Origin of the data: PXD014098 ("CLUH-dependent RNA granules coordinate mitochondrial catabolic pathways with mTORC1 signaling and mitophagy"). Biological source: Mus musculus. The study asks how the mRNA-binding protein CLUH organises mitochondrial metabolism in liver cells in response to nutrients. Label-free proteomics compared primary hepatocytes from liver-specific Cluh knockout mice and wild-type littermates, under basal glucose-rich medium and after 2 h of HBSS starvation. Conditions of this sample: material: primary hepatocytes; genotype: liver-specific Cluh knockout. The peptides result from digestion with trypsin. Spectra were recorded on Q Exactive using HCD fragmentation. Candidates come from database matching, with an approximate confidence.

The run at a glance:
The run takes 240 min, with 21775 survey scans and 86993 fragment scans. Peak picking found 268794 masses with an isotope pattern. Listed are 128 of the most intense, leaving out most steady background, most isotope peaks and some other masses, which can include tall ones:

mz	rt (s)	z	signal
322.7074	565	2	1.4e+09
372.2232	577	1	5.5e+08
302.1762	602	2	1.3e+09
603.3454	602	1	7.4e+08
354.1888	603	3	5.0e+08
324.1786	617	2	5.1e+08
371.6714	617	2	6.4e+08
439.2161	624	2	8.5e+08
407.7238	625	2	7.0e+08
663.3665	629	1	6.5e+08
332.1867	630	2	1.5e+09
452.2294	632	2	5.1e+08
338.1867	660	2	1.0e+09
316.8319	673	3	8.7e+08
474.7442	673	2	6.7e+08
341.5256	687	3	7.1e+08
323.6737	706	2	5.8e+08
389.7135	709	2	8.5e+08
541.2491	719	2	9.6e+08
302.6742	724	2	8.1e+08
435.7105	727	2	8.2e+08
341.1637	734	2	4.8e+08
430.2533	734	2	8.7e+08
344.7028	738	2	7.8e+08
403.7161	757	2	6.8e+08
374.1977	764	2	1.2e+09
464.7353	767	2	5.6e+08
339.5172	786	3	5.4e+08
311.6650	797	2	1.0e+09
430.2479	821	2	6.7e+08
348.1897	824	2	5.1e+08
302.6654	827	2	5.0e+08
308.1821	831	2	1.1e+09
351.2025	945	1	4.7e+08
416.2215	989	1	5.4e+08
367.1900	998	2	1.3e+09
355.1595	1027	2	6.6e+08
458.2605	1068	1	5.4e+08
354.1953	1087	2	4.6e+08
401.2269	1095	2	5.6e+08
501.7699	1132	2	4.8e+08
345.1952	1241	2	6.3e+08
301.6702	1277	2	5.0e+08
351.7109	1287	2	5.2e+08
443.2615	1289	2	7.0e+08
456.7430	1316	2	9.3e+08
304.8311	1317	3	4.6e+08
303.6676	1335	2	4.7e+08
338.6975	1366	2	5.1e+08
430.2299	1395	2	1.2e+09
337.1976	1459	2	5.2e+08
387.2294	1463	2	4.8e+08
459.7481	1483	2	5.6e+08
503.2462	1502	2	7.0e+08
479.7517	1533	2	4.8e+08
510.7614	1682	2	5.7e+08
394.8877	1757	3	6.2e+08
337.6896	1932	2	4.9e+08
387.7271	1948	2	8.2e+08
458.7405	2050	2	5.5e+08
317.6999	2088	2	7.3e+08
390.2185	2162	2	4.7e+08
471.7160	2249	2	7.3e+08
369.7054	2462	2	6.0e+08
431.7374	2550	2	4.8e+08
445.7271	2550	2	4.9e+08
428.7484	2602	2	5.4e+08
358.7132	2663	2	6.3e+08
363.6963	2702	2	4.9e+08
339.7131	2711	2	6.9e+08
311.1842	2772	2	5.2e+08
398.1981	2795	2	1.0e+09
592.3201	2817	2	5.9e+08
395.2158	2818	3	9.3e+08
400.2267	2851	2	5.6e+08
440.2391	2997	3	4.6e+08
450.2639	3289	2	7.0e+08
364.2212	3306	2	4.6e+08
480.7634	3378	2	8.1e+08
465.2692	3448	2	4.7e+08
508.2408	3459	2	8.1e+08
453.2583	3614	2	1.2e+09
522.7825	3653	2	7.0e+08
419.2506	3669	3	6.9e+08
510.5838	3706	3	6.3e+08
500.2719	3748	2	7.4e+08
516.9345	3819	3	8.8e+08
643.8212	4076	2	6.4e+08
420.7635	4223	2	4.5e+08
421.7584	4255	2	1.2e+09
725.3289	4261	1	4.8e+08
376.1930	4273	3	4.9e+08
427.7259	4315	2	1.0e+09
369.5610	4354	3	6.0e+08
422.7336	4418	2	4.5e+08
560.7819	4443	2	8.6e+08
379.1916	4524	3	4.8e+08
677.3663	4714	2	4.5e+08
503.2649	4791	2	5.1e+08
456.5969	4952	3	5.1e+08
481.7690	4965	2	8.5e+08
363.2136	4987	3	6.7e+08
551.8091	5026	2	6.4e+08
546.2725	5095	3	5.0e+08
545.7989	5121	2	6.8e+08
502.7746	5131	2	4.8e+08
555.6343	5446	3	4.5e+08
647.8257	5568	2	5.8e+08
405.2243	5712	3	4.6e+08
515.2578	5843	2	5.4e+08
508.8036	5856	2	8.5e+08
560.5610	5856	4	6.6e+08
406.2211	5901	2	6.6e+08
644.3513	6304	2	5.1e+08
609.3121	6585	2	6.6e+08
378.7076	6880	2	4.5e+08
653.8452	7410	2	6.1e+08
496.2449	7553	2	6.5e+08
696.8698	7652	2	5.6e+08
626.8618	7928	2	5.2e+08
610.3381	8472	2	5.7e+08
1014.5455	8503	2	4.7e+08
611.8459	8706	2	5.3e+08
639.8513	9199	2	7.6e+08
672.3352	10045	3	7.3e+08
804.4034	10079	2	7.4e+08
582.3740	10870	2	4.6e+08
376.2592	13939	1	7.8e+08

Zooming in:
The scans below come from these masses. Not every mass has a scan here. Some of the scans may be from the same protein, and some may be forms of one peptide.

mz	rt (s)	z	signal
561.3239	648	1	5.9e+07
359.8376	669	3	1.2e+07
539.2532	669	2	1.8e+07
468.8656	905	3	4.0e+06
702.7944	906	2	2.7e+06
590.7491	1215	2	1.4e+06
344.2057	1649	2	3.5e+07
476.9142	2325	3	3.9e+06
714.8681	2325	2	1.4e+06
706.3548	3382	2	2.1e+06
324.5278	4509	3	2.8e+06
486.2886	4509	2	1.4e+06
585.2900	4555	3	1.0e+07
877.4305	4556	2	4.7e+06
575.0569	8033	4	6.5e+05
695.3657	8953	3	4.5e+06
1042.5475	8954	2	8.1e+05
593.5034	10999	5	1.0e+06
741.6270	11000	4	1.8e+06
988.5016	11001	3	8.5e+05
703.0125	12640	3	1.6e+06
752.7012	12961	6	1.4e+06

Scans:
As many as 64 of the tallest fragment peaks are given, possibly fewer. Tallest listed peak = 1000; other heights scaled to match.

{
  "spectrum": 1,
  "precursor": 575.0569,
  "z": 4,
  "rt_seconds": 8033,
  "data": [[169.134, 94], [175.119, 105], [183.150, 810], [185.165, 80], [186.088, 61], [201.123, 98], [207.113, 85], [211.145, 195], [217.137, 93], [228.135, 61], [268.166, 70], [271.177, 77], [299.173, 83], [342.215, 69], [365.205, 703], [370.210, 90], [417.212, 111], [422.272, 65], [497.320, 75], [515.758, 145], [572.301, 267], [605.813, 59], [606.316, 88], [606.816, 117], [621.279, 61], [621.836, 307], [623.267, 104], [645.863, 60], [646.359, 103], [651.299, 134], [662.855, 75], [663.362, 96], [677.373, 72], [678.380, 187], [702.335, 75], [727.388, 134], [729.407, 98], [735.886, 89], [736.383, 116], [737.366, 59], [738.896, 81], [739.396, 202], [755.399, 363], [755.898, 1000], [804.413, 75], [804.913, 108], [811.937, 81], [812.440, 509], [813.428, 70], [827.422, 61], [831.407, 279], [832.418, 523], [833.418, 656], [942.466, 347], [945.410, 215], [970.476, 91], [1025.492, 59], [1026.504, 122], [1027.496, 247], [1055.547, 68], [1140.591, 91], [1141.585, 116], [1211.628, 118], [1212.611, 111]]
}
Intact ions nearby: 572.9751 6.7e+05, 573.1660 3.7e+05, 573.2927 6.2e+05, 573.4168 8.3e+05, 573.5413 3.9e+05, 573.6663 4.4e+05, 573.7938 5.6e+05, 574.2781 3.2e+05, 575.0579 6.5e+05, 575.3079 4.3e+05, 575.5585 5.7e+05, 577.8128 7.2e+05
Peak assignments: 175.12 y1 +R, 729.41 y6, 365.21 y6²⁺, 515.76 y8²⁺ +WD, 572.30 y9²⁺ +I, 621.84 y10²⁺ +V, 678.38 y11²⁺ +I, 735.89 y12²⁺ +D, 497.32 b5, 942.47 b10, 1055.55 b11 +I, 727.39 b14²⁺ +VIW, 228.14 int(AVG), 736.38 y12²⁺ isotope
Rank 1: GRIAVGSDADIVIWDPEATRR, probability 0.99
Source protein: Dihydropyrimidinase (Dpys, Q9EQF5)

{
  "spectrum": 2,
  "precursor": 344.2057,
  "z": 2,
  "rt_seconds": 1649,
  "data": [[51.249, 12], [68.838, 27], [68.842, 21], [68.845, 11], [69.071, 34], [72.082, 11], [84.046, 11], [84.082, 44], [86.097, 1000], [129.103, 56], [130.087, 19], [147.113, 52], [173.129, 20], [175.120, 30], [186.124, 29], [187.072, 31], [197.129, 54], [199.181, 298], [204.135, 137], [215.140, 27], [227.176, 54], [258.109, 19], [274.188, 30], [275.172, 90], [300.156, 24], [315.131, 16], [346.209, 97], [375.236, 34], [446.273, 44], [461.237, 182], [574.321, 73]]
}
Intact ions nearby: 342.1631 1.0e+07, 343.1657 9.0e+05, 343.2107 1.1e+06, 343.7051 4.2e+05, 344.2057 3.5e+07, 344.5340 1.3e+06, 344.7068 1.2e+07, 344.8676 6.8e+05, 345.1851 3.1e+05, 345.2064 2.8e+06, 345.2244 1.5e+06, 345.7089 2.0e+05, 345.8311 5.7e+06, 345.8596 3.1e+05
Peak assignments: 147.11 y1 +K, 204.14 y2 +G, 275.17 y3 +A, 346.21 y4 +A, 461.24 y5 +D, 574.32 y6 +L, 227.18 b2 +IL, 129.10 y1-H2O, 130.09 y1-NH3, 186.12 y2-H2O, 199.18 a2, 187.07 int(DA), 258.11 int(DAA), 300.16 int(LDA), 315.13 int(DAAG), 84.08 Imm-K-NH3, 86.10 Imm-L/I
Rank 1: ILDAAGK, probability 0.99
Source protein: Dihydropyrimidinase (Dpys, Q9EQF5)

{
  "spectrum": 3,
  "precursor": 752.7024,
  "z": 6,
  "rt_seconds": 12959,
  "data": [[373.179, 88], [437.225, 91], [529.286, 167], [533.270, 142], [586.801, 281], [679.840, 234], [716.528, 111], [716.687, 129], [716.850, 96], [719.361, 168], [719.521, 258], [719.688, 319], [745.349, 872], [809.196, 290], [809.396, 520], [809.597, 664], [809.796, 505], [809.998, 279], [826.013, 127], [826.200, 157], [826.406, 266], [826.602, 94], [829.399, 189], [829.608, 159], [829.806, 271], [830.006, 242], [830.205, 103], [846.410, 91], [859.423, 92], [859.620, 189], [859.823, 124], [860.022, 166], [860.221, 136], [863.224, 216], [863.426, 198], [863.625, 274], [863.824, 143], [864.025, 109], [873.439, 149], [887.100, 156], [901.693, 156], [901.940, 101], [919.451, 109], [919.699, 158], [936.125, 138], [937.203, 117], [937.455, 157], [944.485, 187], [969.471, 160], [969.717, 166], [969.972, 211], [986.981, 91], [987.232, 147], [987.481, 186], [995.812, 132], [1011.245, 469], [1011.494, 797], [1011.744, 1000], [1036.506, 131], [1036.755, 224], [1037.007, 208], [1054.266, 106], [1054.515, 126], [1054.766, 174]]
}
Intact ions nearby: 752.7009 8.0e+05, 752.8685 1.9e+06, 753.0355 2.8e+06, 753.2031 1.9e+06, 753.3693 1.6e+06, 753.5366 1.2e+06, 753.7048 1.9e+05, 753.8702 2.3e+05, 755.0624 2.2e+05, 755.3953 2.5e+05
Peak assignments: 533.27 y4, 745.35 y6 +PD, 373.18 y6²⁺, 873.44 y7 +K, 437.23 y7²⁺, 944.49 y8 +A, 529.29 y9²⁺ +I, 586.80 y10²⁺ +D, 679.84 y11²⁺ +W, 719.69 y17³⁺, 846.41 y20³⁺ +HSR
Rank 1: AEPATPAEAAQSDRHSLLEHSREFLDFFWDIAKPDQETR, probability 0.60
Source protein: Myb-binding protein 1A (Mybbp1a, Q7TPV4), if the peptide is right

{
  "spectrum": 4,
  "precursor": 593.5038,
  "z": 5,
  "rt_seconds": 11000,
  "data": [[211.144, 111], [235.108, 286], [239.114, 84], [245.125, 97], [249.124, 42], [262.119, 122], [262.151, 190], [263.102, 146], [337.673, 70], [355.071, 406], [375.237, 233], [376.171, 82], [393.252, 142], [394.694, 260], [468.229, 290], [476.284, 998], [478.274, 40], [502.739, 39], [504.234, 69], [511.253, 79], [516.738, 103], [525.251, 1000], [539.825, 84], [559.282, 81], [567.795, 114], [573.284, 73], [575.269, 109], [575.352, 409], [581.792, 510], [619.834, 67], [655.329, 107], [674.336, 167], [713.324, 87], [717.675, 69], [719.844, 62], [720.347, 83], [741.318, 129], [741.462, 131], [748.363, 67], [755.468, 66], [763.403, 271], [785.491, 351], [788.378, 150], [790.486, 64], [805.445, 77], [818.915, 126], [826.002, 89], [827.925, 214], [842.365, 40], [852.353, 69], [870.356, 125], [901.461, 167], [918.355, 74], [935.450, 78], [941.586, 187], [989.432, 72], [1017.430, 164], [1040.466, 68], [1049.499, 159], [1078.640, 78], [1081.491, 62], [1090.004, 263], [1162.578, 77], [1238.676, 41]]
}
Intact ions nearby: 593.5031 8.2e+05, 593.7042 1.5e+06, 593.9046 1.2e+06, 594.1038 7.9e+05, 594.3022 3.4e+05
Peak assignments: 262.15 y2 +SR, 375.24 y3 +I, 476.28 y4 +T, 575.35 y5 +V, 785.49 y7 +PL, 393.25 y7²⁺, 941.59 y9 +GV, 1078.64 y10 +H, 539.83 y10²⁺, 1238.68 y11 +C[Carbamidomethyl], 619.83 y11²⁺, 763.40 y14²⁺ +GMV, 827.93 y15²⁺ +E, 901.46 y16²⁺ +F, 239.11 b2 +TH, 376.17 b3 +H, 504.23 b4 +Q, 575.27 b5 +A, 674.34 b6 +V, 337.67 b6²⁺, 788.38 b7 +N, 394.69 b7²⁺, 935.45 b8 +F, 468.23 b8²⁺, 1049.50 b9 +N, 525.25 b9²⁺, 1162.58 b10 +I, 581.79 b10²⁺, 655.33 b11²⁺ +F, 719.84 b12²⁺ +E, 748.36 b13²⁺ +G, 1040.47 b18²⁺, 1090.00 b19²⁺ +V, 245.13 y2-NH3, 818.92 y15-H2O²⁺, 516.74 b9-NH3²⁺, 573.28 b10-NH3²⁺, 1081.49 b19-NH3²⁺, 211.14 int(PL), 262.12 int(NF), 720.35 b12²⁺ isotope
Rank 1: THHQAVNFNIFEGMVC[Carbamidomethyl]HGVPLVTISR, probability 0.99
Source protein: Dihydropyrimidinase (Dpys, Q9EQF5)

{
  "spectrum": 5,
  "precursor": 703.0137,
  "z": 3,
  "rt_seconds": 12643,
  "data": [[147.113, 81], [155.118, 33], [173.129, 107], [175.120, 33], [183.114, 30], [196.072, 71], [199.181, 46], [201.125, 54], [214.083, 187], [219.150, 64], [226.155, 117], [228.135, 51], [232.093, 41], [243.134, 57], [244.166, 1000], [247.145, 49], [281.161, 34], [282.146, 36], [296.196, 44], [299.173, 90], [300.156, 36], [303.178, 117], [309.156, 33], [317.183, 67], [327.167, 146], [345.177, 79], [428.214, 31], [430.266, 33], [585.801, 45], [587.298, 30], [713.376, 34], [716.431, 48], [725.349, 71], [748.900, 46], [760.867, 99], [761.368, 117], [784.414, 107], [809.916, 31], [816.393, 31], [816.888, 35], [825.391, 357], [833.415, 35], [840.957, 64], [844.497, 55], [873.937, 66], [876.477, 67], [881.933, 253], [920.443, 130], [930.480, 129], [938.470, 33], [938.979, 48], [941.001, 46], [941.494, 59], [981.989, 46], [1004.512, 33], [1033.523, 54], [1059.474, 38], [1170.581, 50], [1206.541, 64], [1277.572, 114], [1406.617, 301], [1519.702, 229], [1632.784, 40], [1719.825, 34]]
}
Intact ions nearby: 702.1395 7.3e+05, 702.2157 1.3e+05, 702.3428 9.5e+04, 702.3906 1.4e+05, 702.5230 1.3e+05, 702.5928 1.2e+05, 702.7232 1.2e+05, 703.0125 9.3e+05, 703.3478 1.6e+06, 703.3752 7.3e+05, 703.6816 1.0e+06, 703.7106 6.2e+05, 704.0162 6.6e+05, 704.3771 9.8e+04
Peak assignments: 147.11 y1 +K, 244.17 y2 +P, 725.35 y11²⁺, 760.87 y12²⁺ +A, 825.39 y13²⁺ +E, 881.93 y14²⁺ +I, 938.47 y15²⁺ +L, 981.99 y16²⁺ +S, 232.09 b3 +GSS, 345.18 b4 +L, 587.30 b6 +IE, 226.16 y2-H2O, 816.39 y13-H2O²⁺, 214.08 b3-H2O, 327.17 b4-H2O, 317.18 a4, 173.13 int(SL-CO), 183.11 int(SL-H2O), 201.13 int(SL), 243.13 int(IE), 761.37 y12²⁺ isotope, 816.89 y13-H2O²⁺ isotope, 938.98 y15²⁺ isotope
Rank 1: GSSLIEAFETWRNWADPK, probability 0.90
Source protein: Dihydropyrimidinase (Dpys, Q9EQF5)
Apparently also in the isolation window: GAVEALAAALAHISGATSVDQR, charge 3, m/z 703.38; its peaks: 175.12 y1, 228.14 b3, 303.18 y2, 428.21 b5, 833.42 y8, 920.44 y9, 1033.52 y10, 1170.58 y11

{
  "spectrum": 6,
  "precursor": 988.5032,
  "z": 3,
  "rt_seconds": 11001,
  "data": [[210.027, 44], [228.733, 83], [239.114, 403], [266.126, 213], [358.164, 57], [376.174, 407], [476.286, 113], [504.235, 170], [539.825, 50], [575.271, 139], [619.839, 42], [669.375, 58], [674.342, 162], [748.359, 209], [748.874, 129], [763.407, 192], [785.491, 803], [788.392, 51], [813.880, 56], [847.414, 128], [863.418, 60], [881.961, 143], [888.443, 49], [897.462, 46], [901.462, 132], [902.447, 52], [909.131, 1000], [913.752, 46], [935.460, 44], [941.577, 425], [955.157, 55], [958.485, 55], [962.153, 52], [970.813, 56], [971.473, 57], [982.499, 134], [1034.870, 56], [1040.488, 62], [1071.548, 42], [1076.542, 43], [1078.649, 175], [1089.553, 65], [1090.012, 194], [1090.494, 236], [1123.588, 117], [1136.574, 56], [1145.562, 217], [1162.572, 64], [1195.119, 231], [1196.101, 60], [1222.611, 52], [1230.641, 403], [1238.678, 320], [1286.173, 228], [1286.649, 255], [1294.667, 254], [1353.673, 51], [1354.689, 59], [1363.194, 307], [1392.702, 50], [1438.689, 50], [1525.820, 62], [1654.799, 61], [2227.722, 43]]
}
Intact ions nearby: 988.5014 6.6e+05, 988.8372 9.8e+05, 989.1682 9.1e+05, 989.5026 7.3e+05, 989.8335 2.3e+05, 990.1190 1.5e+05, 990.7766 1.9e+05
Same neutral mass as scan 4, at another charge and at about the same time. Shared peaks include that scan's y7, y9, y10, y10²⁺, y11, y11²⁺, y14²⁺ and y16²⁺.
Peak assignments: 476.29 y4, 785.49 y7 +PLV, 941.58 y9 +GV, 1078.65 y10 +H, 539.83 y10²⁺, 1238.68 y11 +C[Carbamidomethyl], 619.84 y11²⁺, 669.38 y12²⁺ +V, 1525.82 y14 +GM, 763.41 y14²⁺, 901.46 y16²⁺ +FE, 1145.56 y20²⁺, 1195.12 y21²⁺ +V, 1230.64 y22²⁺ +A, 1294.67 y23²⁺ +Q, 1363.19 y24²⁺ +H, 909.13 y24³⁺, 239.11 b2 +TH, 376.17 b3 +H, 504.24 b4 +Q, 575.27 b5 +A, 674.34 b6 +V, 788.39 b7 +N, 935.46 b8 +F, 1162.57 b10 +NI, 1438.69 b12 +FE, 748.36 b13²⁺ +G, 813.88 b14²⁺ +M, 863.42 b15²⁺ +V, 1040.49 b18²⁺ +C[Carbamidomethyl]HG, 1090.01 b19²⁺ +V, 1136.57 y20-H2O²⁺, 1286.17 y23-NH3²⁺, 1354.69 y24-NH3²⁺, 358.16 b3-H2O, 982.50 precursor-H2O³⁺, 266.13 int(HQ)
Rank 1: THHQAVNFNIFEGMVC[Carbamidomethyl]HGVPLVTISR, probability 0.99
Source protein: Dihydropyrimidinase (Dpys, Q9EQF5)

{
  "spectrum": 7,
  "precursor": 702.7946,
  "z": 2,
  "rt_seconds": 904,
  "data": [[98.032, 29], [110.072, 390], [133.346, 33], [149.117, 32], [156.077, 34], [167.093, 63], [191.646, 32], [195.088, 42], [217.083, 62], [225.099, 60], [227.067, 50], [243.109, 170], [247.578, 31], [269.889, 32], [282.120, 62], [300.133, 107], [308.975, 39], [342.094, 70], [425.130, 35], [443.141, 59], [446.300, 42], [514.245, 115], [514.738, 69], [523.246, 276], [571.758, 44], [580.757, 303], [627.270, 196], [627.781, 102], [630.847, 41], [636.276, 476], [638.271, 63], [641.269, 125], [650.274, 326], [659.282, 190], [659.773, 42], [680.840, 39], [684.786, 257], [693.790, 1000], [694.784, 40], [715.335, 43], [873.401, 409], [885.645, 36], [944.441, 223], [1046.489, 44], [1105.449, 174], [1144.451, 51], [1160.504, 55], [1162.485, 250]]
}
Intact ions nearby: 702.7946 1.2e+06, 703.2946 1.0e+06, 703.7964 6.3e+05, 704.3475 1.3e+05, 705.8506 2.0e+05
Peak assignments: 243.11 y2 +HS, 300.13 y3 +G, 715.34 y6 +RMQ, 873.40 y8 +GT, 944.44 y9 +A, 523.25 y10²⁺ +T, 1160.50 y11 +D, 580.76 y11²⁺, 638.27 y12²⁺ +D, 1105.45 b10, 1162.49 b11 +G, 650.27 b12²⁺ +H, 225.10 y2-H2O, 282.12 y3-H2O, 514.25 y10-H2O²⁺, 514.74 y10-NH3²⁺, 571.76 y11-H2O²⁺, 227.07 b2-H2O, 342.09 b3-H2O, 443.14 b4-H2O, 1144.45 b11-H2O, 641.27 b12-H2O²⁺, 217.08 a2, 693.79 precursor-H2O²⁺, 167.09 int(GH-CO), 195.09 int(GH), 110.07 Imm-H
Rank 1: EDDTAGTRMQGHS, probability 0.99
Source protein: Dihydropyrimidinase (Dpys, Q9EQF5)

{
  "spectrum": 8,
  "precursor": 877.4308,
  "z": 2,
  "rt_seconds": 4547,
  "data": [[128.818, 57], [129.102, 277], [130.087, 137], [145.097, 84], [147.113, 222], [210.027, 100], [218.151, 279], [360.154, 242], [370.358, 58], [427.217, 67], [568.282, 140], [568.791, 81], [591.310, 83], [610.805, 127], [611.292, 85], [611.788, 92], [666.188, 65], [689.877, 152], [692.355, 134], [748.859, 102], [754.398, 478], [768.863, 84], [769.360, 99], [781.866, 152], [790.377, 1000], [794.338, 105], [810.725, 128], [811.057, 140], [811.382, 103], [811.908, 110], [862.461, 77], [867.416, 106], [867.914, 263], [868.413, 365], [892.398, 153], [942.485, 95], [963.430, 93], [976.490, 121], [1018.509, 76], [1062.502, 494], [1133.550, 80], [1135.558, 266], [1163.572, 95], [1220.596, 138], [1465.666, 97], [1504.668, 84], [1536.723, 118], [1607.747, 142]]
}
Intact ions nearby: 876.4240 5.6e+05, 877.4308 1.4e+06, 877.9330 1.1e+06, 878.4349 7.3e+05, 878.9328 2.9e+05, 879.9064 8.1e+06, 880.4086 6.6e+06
Peak assignments: 147.11 y1 +K, 218.15 y2 +A, 591.31 y6, 692.36 y7 +T, 862.46 y9 +AV, 689.88 y13²⁺, 754.40 y14²⁺ +E, 811.91 y15²⁺ +D, 892.40 b7, 963.43 b8 +A, 1062.50 b9 +V, 1163.57 b10 +T, 1465.67 b13 +STN, 1536.72 b14 +A, 768.86 b14²⁺, 1607.75 b15 +A, 129.10 y1-H2O, 130.09 y1-NH3, 1135.56 a10, 868.41 precursor-H2O²⁺, 769.36 b14²⁺ isotope
Rank 1: MDENRFVAVTSTNAAK, probability 0.99
Source protein: Dihydropyrimidinase (Dpys, Q9EQF5)

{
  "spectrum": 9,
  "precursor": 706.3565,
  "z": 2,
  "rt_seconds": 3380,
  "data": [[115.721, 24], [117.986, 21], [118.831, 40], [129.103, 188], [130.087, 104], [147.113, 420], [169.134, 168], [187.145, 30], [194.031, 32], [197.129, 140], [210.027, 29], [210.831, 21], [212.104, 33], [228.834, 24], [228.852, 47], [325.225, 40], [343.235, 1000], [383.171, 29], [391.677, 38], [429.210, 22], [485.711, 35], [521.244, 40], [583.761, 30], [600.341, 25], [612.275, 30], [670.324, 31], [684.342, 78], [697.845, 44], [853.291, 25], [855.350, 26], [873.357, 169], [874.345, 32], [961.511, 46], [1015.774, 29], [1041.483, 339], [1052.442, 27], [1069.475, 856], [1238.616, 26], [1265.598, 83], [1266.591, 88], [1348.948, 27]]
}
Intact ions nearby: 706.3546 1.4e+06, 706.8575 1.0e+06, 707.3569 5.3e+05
Peak assignments: 147.11 y1 +K, 343.24 y3 +PV, 383.17 b3 +[Gln->pyro-Glu]-QRD, 612.28 b5 +QT, 873.36 b7 +C[Carbamidomethyl]T, 485.71 b8²⁺ +P, 1069.48 b9 +V, 1265.60 b11 +PV, 129.10 y1-H2O, 130.09 y1-NH3, 325.23 y3-H2O, 855.35 b7-H2O, 1052.44 b9-NH3, 1041.48 a9, 697.85 precursor-NH3²⁺, 169.13 int(PV-CO), 197.13 int(PV), 1266.59 b11 isotope
Rank 1: [Gln->pyro-Glu]-QRDQTC[Carbamidomethyl]TPVPVK, probability 0.99
Source protein: Dihydropyrimidinase (Dpys, Q9EQF5)

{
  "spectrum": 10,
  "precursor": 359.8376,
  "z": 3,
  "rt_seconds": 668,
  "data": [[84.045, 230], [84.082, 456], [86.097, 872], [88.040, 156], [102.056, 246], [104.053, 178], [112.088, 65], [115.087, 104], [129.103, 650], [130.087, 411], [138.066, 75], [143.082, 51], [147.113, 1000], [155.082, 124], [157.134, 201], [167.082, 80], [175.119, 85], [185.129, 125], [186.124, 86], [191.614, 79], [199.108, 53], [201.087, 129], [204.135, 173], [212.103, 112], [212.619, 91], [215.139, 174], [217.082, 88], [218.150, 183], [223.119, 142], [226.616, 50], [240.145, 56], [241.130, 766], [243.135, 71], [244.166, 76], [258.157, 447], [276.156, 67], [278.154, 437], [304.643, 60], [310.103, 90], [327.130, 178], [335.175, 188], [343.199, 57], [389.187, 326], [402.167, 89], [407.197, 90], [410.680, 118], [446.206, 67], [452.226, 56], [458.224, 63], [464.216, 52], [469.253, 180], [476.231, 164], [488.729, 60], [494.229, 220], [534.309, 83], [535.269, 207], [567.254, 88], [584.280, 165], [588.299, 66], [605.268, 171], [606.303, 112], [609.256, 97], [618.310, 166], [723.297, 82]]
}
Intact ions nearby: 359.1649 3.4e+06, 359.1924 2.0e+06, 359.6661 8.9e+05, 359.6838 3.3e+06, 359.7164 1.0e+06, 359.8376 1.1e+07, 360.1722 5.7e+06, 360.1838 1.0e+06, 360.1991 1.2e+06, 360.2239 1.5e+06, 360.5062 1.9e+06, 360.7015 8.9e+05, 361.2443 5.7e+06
Peak assignments: 147.11 y1 +K, 278.15 y2 +M, 407.20 y3 +E, 494.23 y4 +S, 609.26 y5 +D, 723.30 y6 +N, 410.68 y7²⁺ +P, 488.73 y8²⁺ +R, 258.16 b2 +TR, 469.25 b4 +PN, 584.28 b5 +D, 129.10 y1-H2O, 130.09 y1-NH3, 389.19 y3-H2O, 402.17 y7-NH3²⁺, 240.15 b2-H2O, 241.13 b2-NH3, 452.23 b4-NH3, 226.62 b4-NH3²⁺, 567.25 b5-NH3, 212.10 int(PN), 217.08 int(SE), 327.13 int(PND), 84.05 Imm-E-H2O, 84.08 Imm-K-NH3, 88.04 Imm-D, 102.06 Imm-E, 104.05 Imm-M, 112.09 Imm-R-NH3
Rank 1: TRPNDSEMK, probability 0.99
Source protein: Myb-binding protein 1A (Mybbp1a, Q7TPV4)

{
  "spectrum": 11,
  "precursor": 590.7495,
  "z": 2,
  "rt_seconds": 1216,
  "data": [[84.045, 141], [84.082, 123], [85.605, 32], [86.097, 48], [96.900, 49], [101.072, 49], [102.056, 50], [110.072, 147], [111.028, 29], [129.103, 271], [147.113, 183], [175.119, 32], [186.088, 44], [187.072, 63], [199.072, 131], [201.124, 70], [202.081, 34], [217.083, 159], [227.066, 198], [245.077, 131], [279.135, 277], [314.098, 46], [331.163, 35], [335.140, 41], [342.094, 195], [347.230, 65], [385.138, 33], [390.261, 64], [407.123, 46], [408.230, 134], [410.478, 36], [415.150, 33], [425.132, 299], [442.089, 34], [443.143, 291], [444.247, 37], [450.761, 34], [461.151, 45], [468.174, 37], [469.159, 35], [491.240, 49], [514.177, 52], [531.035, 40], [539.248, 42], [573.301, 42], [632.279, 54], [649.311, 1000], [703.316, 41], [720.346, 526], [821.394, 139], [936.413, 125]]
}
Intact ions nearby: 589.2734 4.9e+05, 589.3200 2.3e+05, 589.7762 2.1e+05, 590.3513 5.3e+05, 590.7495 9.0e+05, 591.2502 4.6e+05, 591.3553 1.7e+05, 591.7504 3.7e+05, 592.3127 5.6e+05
Against scan 7, the neutral mass is about 224.09 Da lighter. Moved by the same mass: scan 7's y6 to 491.24 (y4 here), y8 to 649.31 (y6 here), y9 to 720.35 (y7 here), y11 to 936.41 (y9 here).
Peak assignments: 335.14 y3 +MQG, 491.24 y4 +R, 649.31 y6 +GT, 720.35 y7 +A, 821.39 y8 +T, 936.41 y9 +D, 245.08 b2 +ED, 461.15 b4 +DT, 186.09 y2-H2O, 187.07 y2-NH3, 632.28 y6-NH3, 703.32 y7-NH3, 227.07 b2-H2O, 342.09 b3-H2O, 443.14 b4-H2O, 514.18 b5-H2O, 102.06 a1, 217.08 a2, 331.16 int(TAGT), 84.05 Imm-E-H2O, 101.07 Imm-Q
Rank 1: EDDTAGTRMQG, probability 0.99
Source protein: Dihydropyrimidinase (Dpys, Q9EQF5)

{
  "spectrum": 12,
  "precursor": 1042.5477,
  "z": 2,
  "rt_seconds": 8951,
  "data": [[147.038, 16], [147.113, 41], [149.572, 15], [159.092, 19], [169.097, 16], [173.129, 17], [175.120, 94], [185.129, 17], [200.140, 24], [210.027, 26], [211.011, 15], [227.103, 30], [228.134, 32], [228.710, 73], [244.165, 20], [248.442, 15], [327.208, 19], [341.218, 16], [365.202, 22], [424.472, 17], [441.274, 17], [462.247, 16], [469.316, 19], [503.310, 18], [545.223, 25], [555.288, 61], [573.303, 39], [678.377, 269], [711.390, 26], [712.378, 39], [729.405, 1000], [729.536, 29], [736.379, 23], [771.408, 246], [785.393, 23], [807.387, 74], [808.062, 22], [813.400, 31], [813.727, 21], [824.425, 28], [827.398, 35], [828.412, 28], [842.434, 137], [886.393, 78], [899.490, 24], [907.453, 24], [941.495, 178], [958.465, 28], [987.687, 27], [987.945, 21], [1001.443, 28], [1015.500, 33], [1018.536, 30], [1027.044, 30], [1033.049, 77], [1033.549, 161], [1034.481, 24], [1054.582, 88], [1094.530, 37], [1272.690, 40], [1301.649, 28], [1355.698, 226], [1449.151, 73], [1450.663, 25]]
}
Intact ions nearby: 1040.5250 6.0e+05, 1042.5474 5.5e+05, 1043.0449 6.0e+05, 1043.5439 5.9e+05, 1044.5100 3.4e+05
Compared with scan 1, the neutral mass is about 213.12 Da lighter. Recurring here: that scan's y1, y6 and y11²⁺. Moved by the same mass: scan 1's b11 to 842.43 (b9 here).
Peak assignments: 175.12 y1 +R, 503.31 y4 +ATR, 729.41 y6 +PE, 678.38 y11²⁺, 771.41 y13²⁺ +AD, 185.13 b2 +IA, 341.22 b4 +VG, 842.43 b9, 941.50 b10 +V, 1054.58 b11 +I, 1355.70 b13 +WD, 711.39 y6-H2O, 712.38 y6-NH3, 827.40 y7-NH3, 824.43 b9-H2O, 1033.55 precursor-H2O²⁺, 227.10 int(PE), 228.13 int(AVG), 441.27 int(DIVI), 555.29 int(PEATR), 159.09 Imm-W
Rank 1: IAVGSDADIVIWDPEATRR, probability 0.99
Source protein: Dihydropyrimidinase (Dpys, Q9EQF5)

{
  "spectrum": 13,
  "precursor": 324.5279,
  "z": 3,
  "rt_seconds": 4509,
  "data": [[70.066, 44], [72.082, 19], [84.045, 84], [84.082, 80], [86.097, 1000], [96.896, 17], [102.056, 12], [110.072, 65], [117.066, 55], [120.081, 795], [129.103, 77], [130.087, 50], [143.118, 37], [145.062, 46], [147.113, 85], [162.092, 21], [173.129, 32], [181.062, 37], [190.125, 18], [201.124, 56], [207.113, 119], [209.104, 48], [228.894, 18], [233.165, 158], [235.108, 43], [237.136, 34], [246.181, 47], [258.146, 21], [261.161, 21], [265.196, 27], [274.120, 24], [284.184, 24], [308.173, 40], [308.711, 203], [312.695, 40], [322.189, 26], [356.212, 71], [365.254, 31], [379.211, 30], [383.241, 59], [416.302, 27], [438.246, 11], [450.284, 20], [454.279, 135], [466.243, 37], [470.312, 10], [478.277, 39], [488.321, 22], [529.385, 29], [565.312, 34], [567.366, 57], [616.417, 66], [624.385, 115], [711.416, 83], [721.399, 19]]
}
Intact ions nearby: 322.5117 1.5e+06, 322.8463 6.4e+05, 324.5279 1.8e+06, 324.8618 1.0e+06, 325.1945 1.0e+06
Peak assignments: 147.11 y1 +K, 246.18 y2 +V, 383.24 y3 +H, 454.28 y4 +A, 567.37 y5 +L, 284.18 y5²⁺, 624.39 y6 +G, 312.70 y6²⁺, 711.42 y7 +S, 356.21 y7²⁺, 261.16 b2 +LF, 129.10 y1-H2O, 130.09 y1-NH3, 233.17 a2, 117.07 int(SG-CO), 145.06 int(SG), 207.11 int(FS-CO), 209.10 int(AH), 235.11 int(FS), 237.14 int(HV), 258.15 int(SGL), 308.17 int(AHV), 322.19 int(LAH), 379.21 int(GLAH), 72.08 Imm-V, 84.08 Imm-K-NH3, 86.10 Imm-L/I, 110.07 Imm-H, 120.08 Imm-F
Rank 1: LFSGLAHVK, probability 0.99
Source protein: Lambda-crystallin homolog (Cryl1, Q99KP3)

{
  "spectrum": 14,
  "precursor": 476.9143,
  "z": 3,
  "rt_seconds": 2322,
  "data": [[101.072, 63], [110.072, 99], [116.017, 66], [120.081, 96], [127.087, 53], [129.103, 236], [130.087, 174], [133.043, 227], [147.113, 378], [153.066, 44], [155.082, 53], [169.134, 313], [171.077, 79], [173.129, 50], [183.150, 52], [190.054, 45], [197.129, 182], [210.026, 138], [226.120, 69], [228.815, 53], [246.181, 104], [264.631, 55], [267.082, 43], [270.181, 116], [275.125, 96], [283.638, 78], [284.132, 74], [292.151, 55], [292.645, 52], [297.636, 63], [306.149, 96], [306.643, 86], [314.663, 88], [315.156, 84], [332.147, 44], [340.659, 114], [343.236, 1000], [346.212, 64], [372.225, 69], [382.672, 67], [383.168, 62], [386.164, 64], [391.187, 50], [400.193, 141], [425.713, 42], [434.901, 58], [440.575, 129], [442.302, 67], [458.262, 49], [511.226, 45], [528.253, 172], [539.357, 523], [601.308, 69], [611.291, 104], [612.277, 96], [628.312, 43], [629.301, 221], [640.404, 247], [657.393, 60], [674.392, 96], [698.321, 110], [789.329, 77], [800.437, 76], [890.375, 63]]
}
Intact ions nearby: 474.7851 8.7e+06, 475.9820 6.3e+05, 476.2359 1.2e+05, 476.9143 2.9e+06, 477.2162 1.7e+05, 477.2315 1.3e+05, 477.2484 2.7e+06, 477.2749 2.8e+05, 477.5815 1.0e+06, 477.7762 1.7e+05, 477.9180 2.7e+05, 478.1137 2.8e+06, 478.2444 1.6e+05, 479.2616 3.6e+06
Compared with scan 9, the neutral mass is about 17.02 Da heavier. Recurring here: scan 9's y1 and y3. Moved by the same mass: that scan's b3 to 400.19, b5 to 629.30, b7 to 890.38.
Peak assignments: 147.11 y1 +K, 246.18 y2 +V, 343.24 y3 +P, 442.30 y4 +V, 539.36 y5 +P, 270.18 y5²⁺, 640.40 y6 +T, 800.44 y7 +C[Carbamidomethyl], 400.19 b3 +QRD, 528.25 b4 +Q, 264.63 b4²⁺, 629.30 b5 +T, 315.16 b5²⁺, 789.33 b6 +C[Carbamidomethyl], 890.38 b7 +T, 129.10 y1-H2O, 130.09 y1-NH3, 383.17 b3-NH3, 511.23 b4-NH3, 611.29 b5-H2O, 612.28 b5-NH3, 306.15 b5-H2O²⁺, 306.64 b5-NH3²⁺, 386.16 b6-H2O²⁺, 101.07 a1, 601.31 a5, 169.13 int(PV-CO), 197.13 int(PV), 133.04 Imm-C(cam)
Rank 1: QRDQTC[Carbamidomethyl]TPVPVK, probability 0.99
Source protein: Dihydropyrimidinase (Dpys, Q9EQF5)

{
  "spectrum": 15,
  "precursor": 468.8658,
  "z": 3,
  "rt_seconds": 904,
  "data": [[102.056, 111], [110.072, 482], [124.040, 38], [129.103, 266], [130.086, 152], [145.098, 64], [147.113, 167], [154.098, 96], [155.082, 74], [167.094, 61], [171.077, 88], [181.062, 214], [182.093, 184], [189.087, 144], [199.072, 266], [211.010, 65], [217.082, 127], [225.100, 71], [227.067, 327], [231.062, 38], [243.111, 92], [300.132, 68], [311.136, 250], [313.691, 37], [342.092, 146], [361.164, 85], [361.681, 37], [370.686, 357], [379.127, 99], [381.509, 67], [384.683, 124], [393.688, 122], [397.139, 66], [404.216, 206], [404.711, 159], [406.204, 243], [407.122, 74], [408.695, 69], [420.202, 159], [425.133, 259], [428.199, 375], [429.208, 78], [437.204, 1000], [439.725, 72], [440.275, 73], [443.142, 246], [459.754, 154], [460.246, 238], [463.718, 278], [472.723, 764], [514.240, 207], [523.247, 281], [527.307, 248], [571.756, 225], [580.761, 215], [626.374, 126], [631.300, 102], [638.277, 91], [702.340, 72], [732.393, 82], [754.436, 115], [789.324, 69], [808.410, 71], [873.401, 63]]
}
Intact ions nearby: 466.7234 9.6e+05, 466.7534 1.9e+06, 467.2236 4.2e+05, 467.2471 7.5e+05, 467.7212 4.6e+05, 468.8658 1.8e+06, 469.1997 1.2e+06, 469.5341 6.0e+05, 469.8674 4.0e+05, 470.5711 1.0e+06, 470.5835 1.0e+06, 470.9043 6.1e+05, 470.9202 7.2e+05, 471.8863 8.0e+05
The same neutral mass as scan 7, at another charge and at about the same time. Shared peaks include that scan's y2, y3, y8, y10²⁺, y11²⁺ and y12²⁺.
Peak assignments: 243.11 y2 +HS, 300.13 y3 +G, 408.70 y7²⁺, 873.40 y8 +G, 437.20 y8²⁺, 472.72 y9²⁺ +A, 523.25 y10²⁺ +T, 580.76 y11²⁺ +D, 638.28 y12²⁺ +D, 225.10 y2-H2O, 428.20 y8-H2O²⁺, 463.72 y9-H2O²⁺, 514.24 y10-H2O²⁺, 571.76 y11-H2O²⁺, 227.07 b2-H2O, 342.09 b3-H2O, 443.14 b4-H2O, 102.06 a1, 217.08 a2, 231.06 int(DD), 110.07 Imm-H
Rank 1: EDDTAGTRMQGHS, probability 0.99
Source protein: Dihydropyrimidinase (Dpys, Q9EQF5)

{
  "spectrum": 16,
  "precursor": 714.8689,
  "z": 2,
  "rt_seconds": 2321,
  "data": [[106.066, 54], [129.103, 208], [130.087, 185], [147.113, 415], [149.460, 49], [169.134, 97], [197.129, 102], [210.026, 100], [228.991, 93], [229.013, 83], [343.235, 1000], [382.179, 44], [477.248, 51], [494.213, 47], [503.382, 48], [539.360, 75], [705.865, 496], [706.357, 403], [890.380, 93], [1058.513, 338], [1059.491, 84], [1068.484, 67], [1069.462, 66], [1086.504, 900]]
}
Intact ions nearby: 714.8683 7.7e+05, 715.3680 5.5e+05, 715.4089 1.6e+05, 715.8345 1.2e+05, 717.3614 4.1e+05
Same neutral mass as scan 14, at another charge and at about the same time. The peaks in common include that scan's b7, y1, y3 and y5.
Peak assignments: 147.11 y1 +K, 343.24 y3 +PV, 539.36 y5 +PV, 890.38 b7, 494.21 b8²⁺ +P, 1086.50 b9 +V, 129.10 y1-H2O, 130.09 y1-NH3, 382.18 b3-H2O, 1068.48 b9-H2O, 1069.46 b9-NH3, 1058.51 a9, 705.87 precursor-H2O²⁺, 706.36 precursor-NH3²⁺, 169.13 int(PV-CO), 197.13 int(PV)
Rank 1: QRDQTC[Carbamidomethyl]TPVPVK, probability 0.90
Source protein: Dihydropyrimidinase (Dpys, Q9EQF5)

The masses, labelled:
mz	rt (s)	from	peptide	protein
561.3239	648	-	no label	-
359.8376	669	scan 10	TRPNDSEMK	Mybbp1a
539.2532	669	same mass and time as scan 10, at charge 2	TRPNDSEMK	Mybbp1a
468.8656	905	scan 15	EDDTAGTRMQGHS	Dpys
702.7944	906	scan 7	EDDTAGTRMQGHS	Dpys
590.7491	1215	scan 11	EDDTAGTRMQG	Dpys
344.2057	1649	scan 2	ILDAAGK	Dpys
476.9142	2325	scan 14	QRDQTC[Carbamidomethyl]TPVPVK	Dpys
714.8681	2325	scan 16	QRDQTC[Carbamidomethyl]TPVPVK	Dpys
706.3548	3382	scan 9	[Gln->pyro-Glu]-QRDQTC[Carbamidomethyl]TPVPVK	Dpys
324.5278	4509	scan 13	LFSGLAHVK	Cryl1
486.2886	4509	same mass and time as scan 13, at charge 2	LFSGLAHVK	Cryl1
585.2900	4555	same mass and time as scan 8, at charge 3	MDENRFVAVTSTNAAK	Dpys
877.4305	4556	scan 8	MDENRFVAVTSTNAAK	Dpys
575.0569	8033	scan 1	GRIAVGSDADIVIWDPEATRR	Dpys
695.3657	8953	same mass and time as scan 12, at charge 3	IAVGSDADIVIWDPEATRR	Dpys
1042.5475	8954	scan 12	IAVGSDADIVIWDPEATRR	Dpys
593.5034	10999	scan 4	THHQAVNFNIFEGMVC[Carbamidomethyl]HGVPLVTISR	Dpys
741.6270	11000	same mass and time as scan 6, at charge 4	THHQAVNFNIFEGMVC[Carbamidomethyl]HGVPLVTISR	Dpys
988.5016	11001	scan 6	THHQAVNFNIFEGMVC[Carbamidomethyl]HGVPLVTISR	Dpys
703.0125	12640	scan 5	GSSLIEAFETWRNWADPK	Dpys
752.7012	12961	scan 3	AEPATPAEAAQSDRHSLLEHSREFLDFFWDIAKPDQETR (uncertain)	Mybbp1a, if the peptide is right

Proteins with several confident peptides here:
- Scans 1, 2, 4, 5, 6, 7, 8, 9, 11, 12, 14, 15 and 16: 9 peptides of Dihydropyrimidinase (Dpys, Q9EQF5). These scans cover residues 51-57, 107-124, 369-384, 393-413, 418-443, 478-489 and 507-519 of its 519 residues.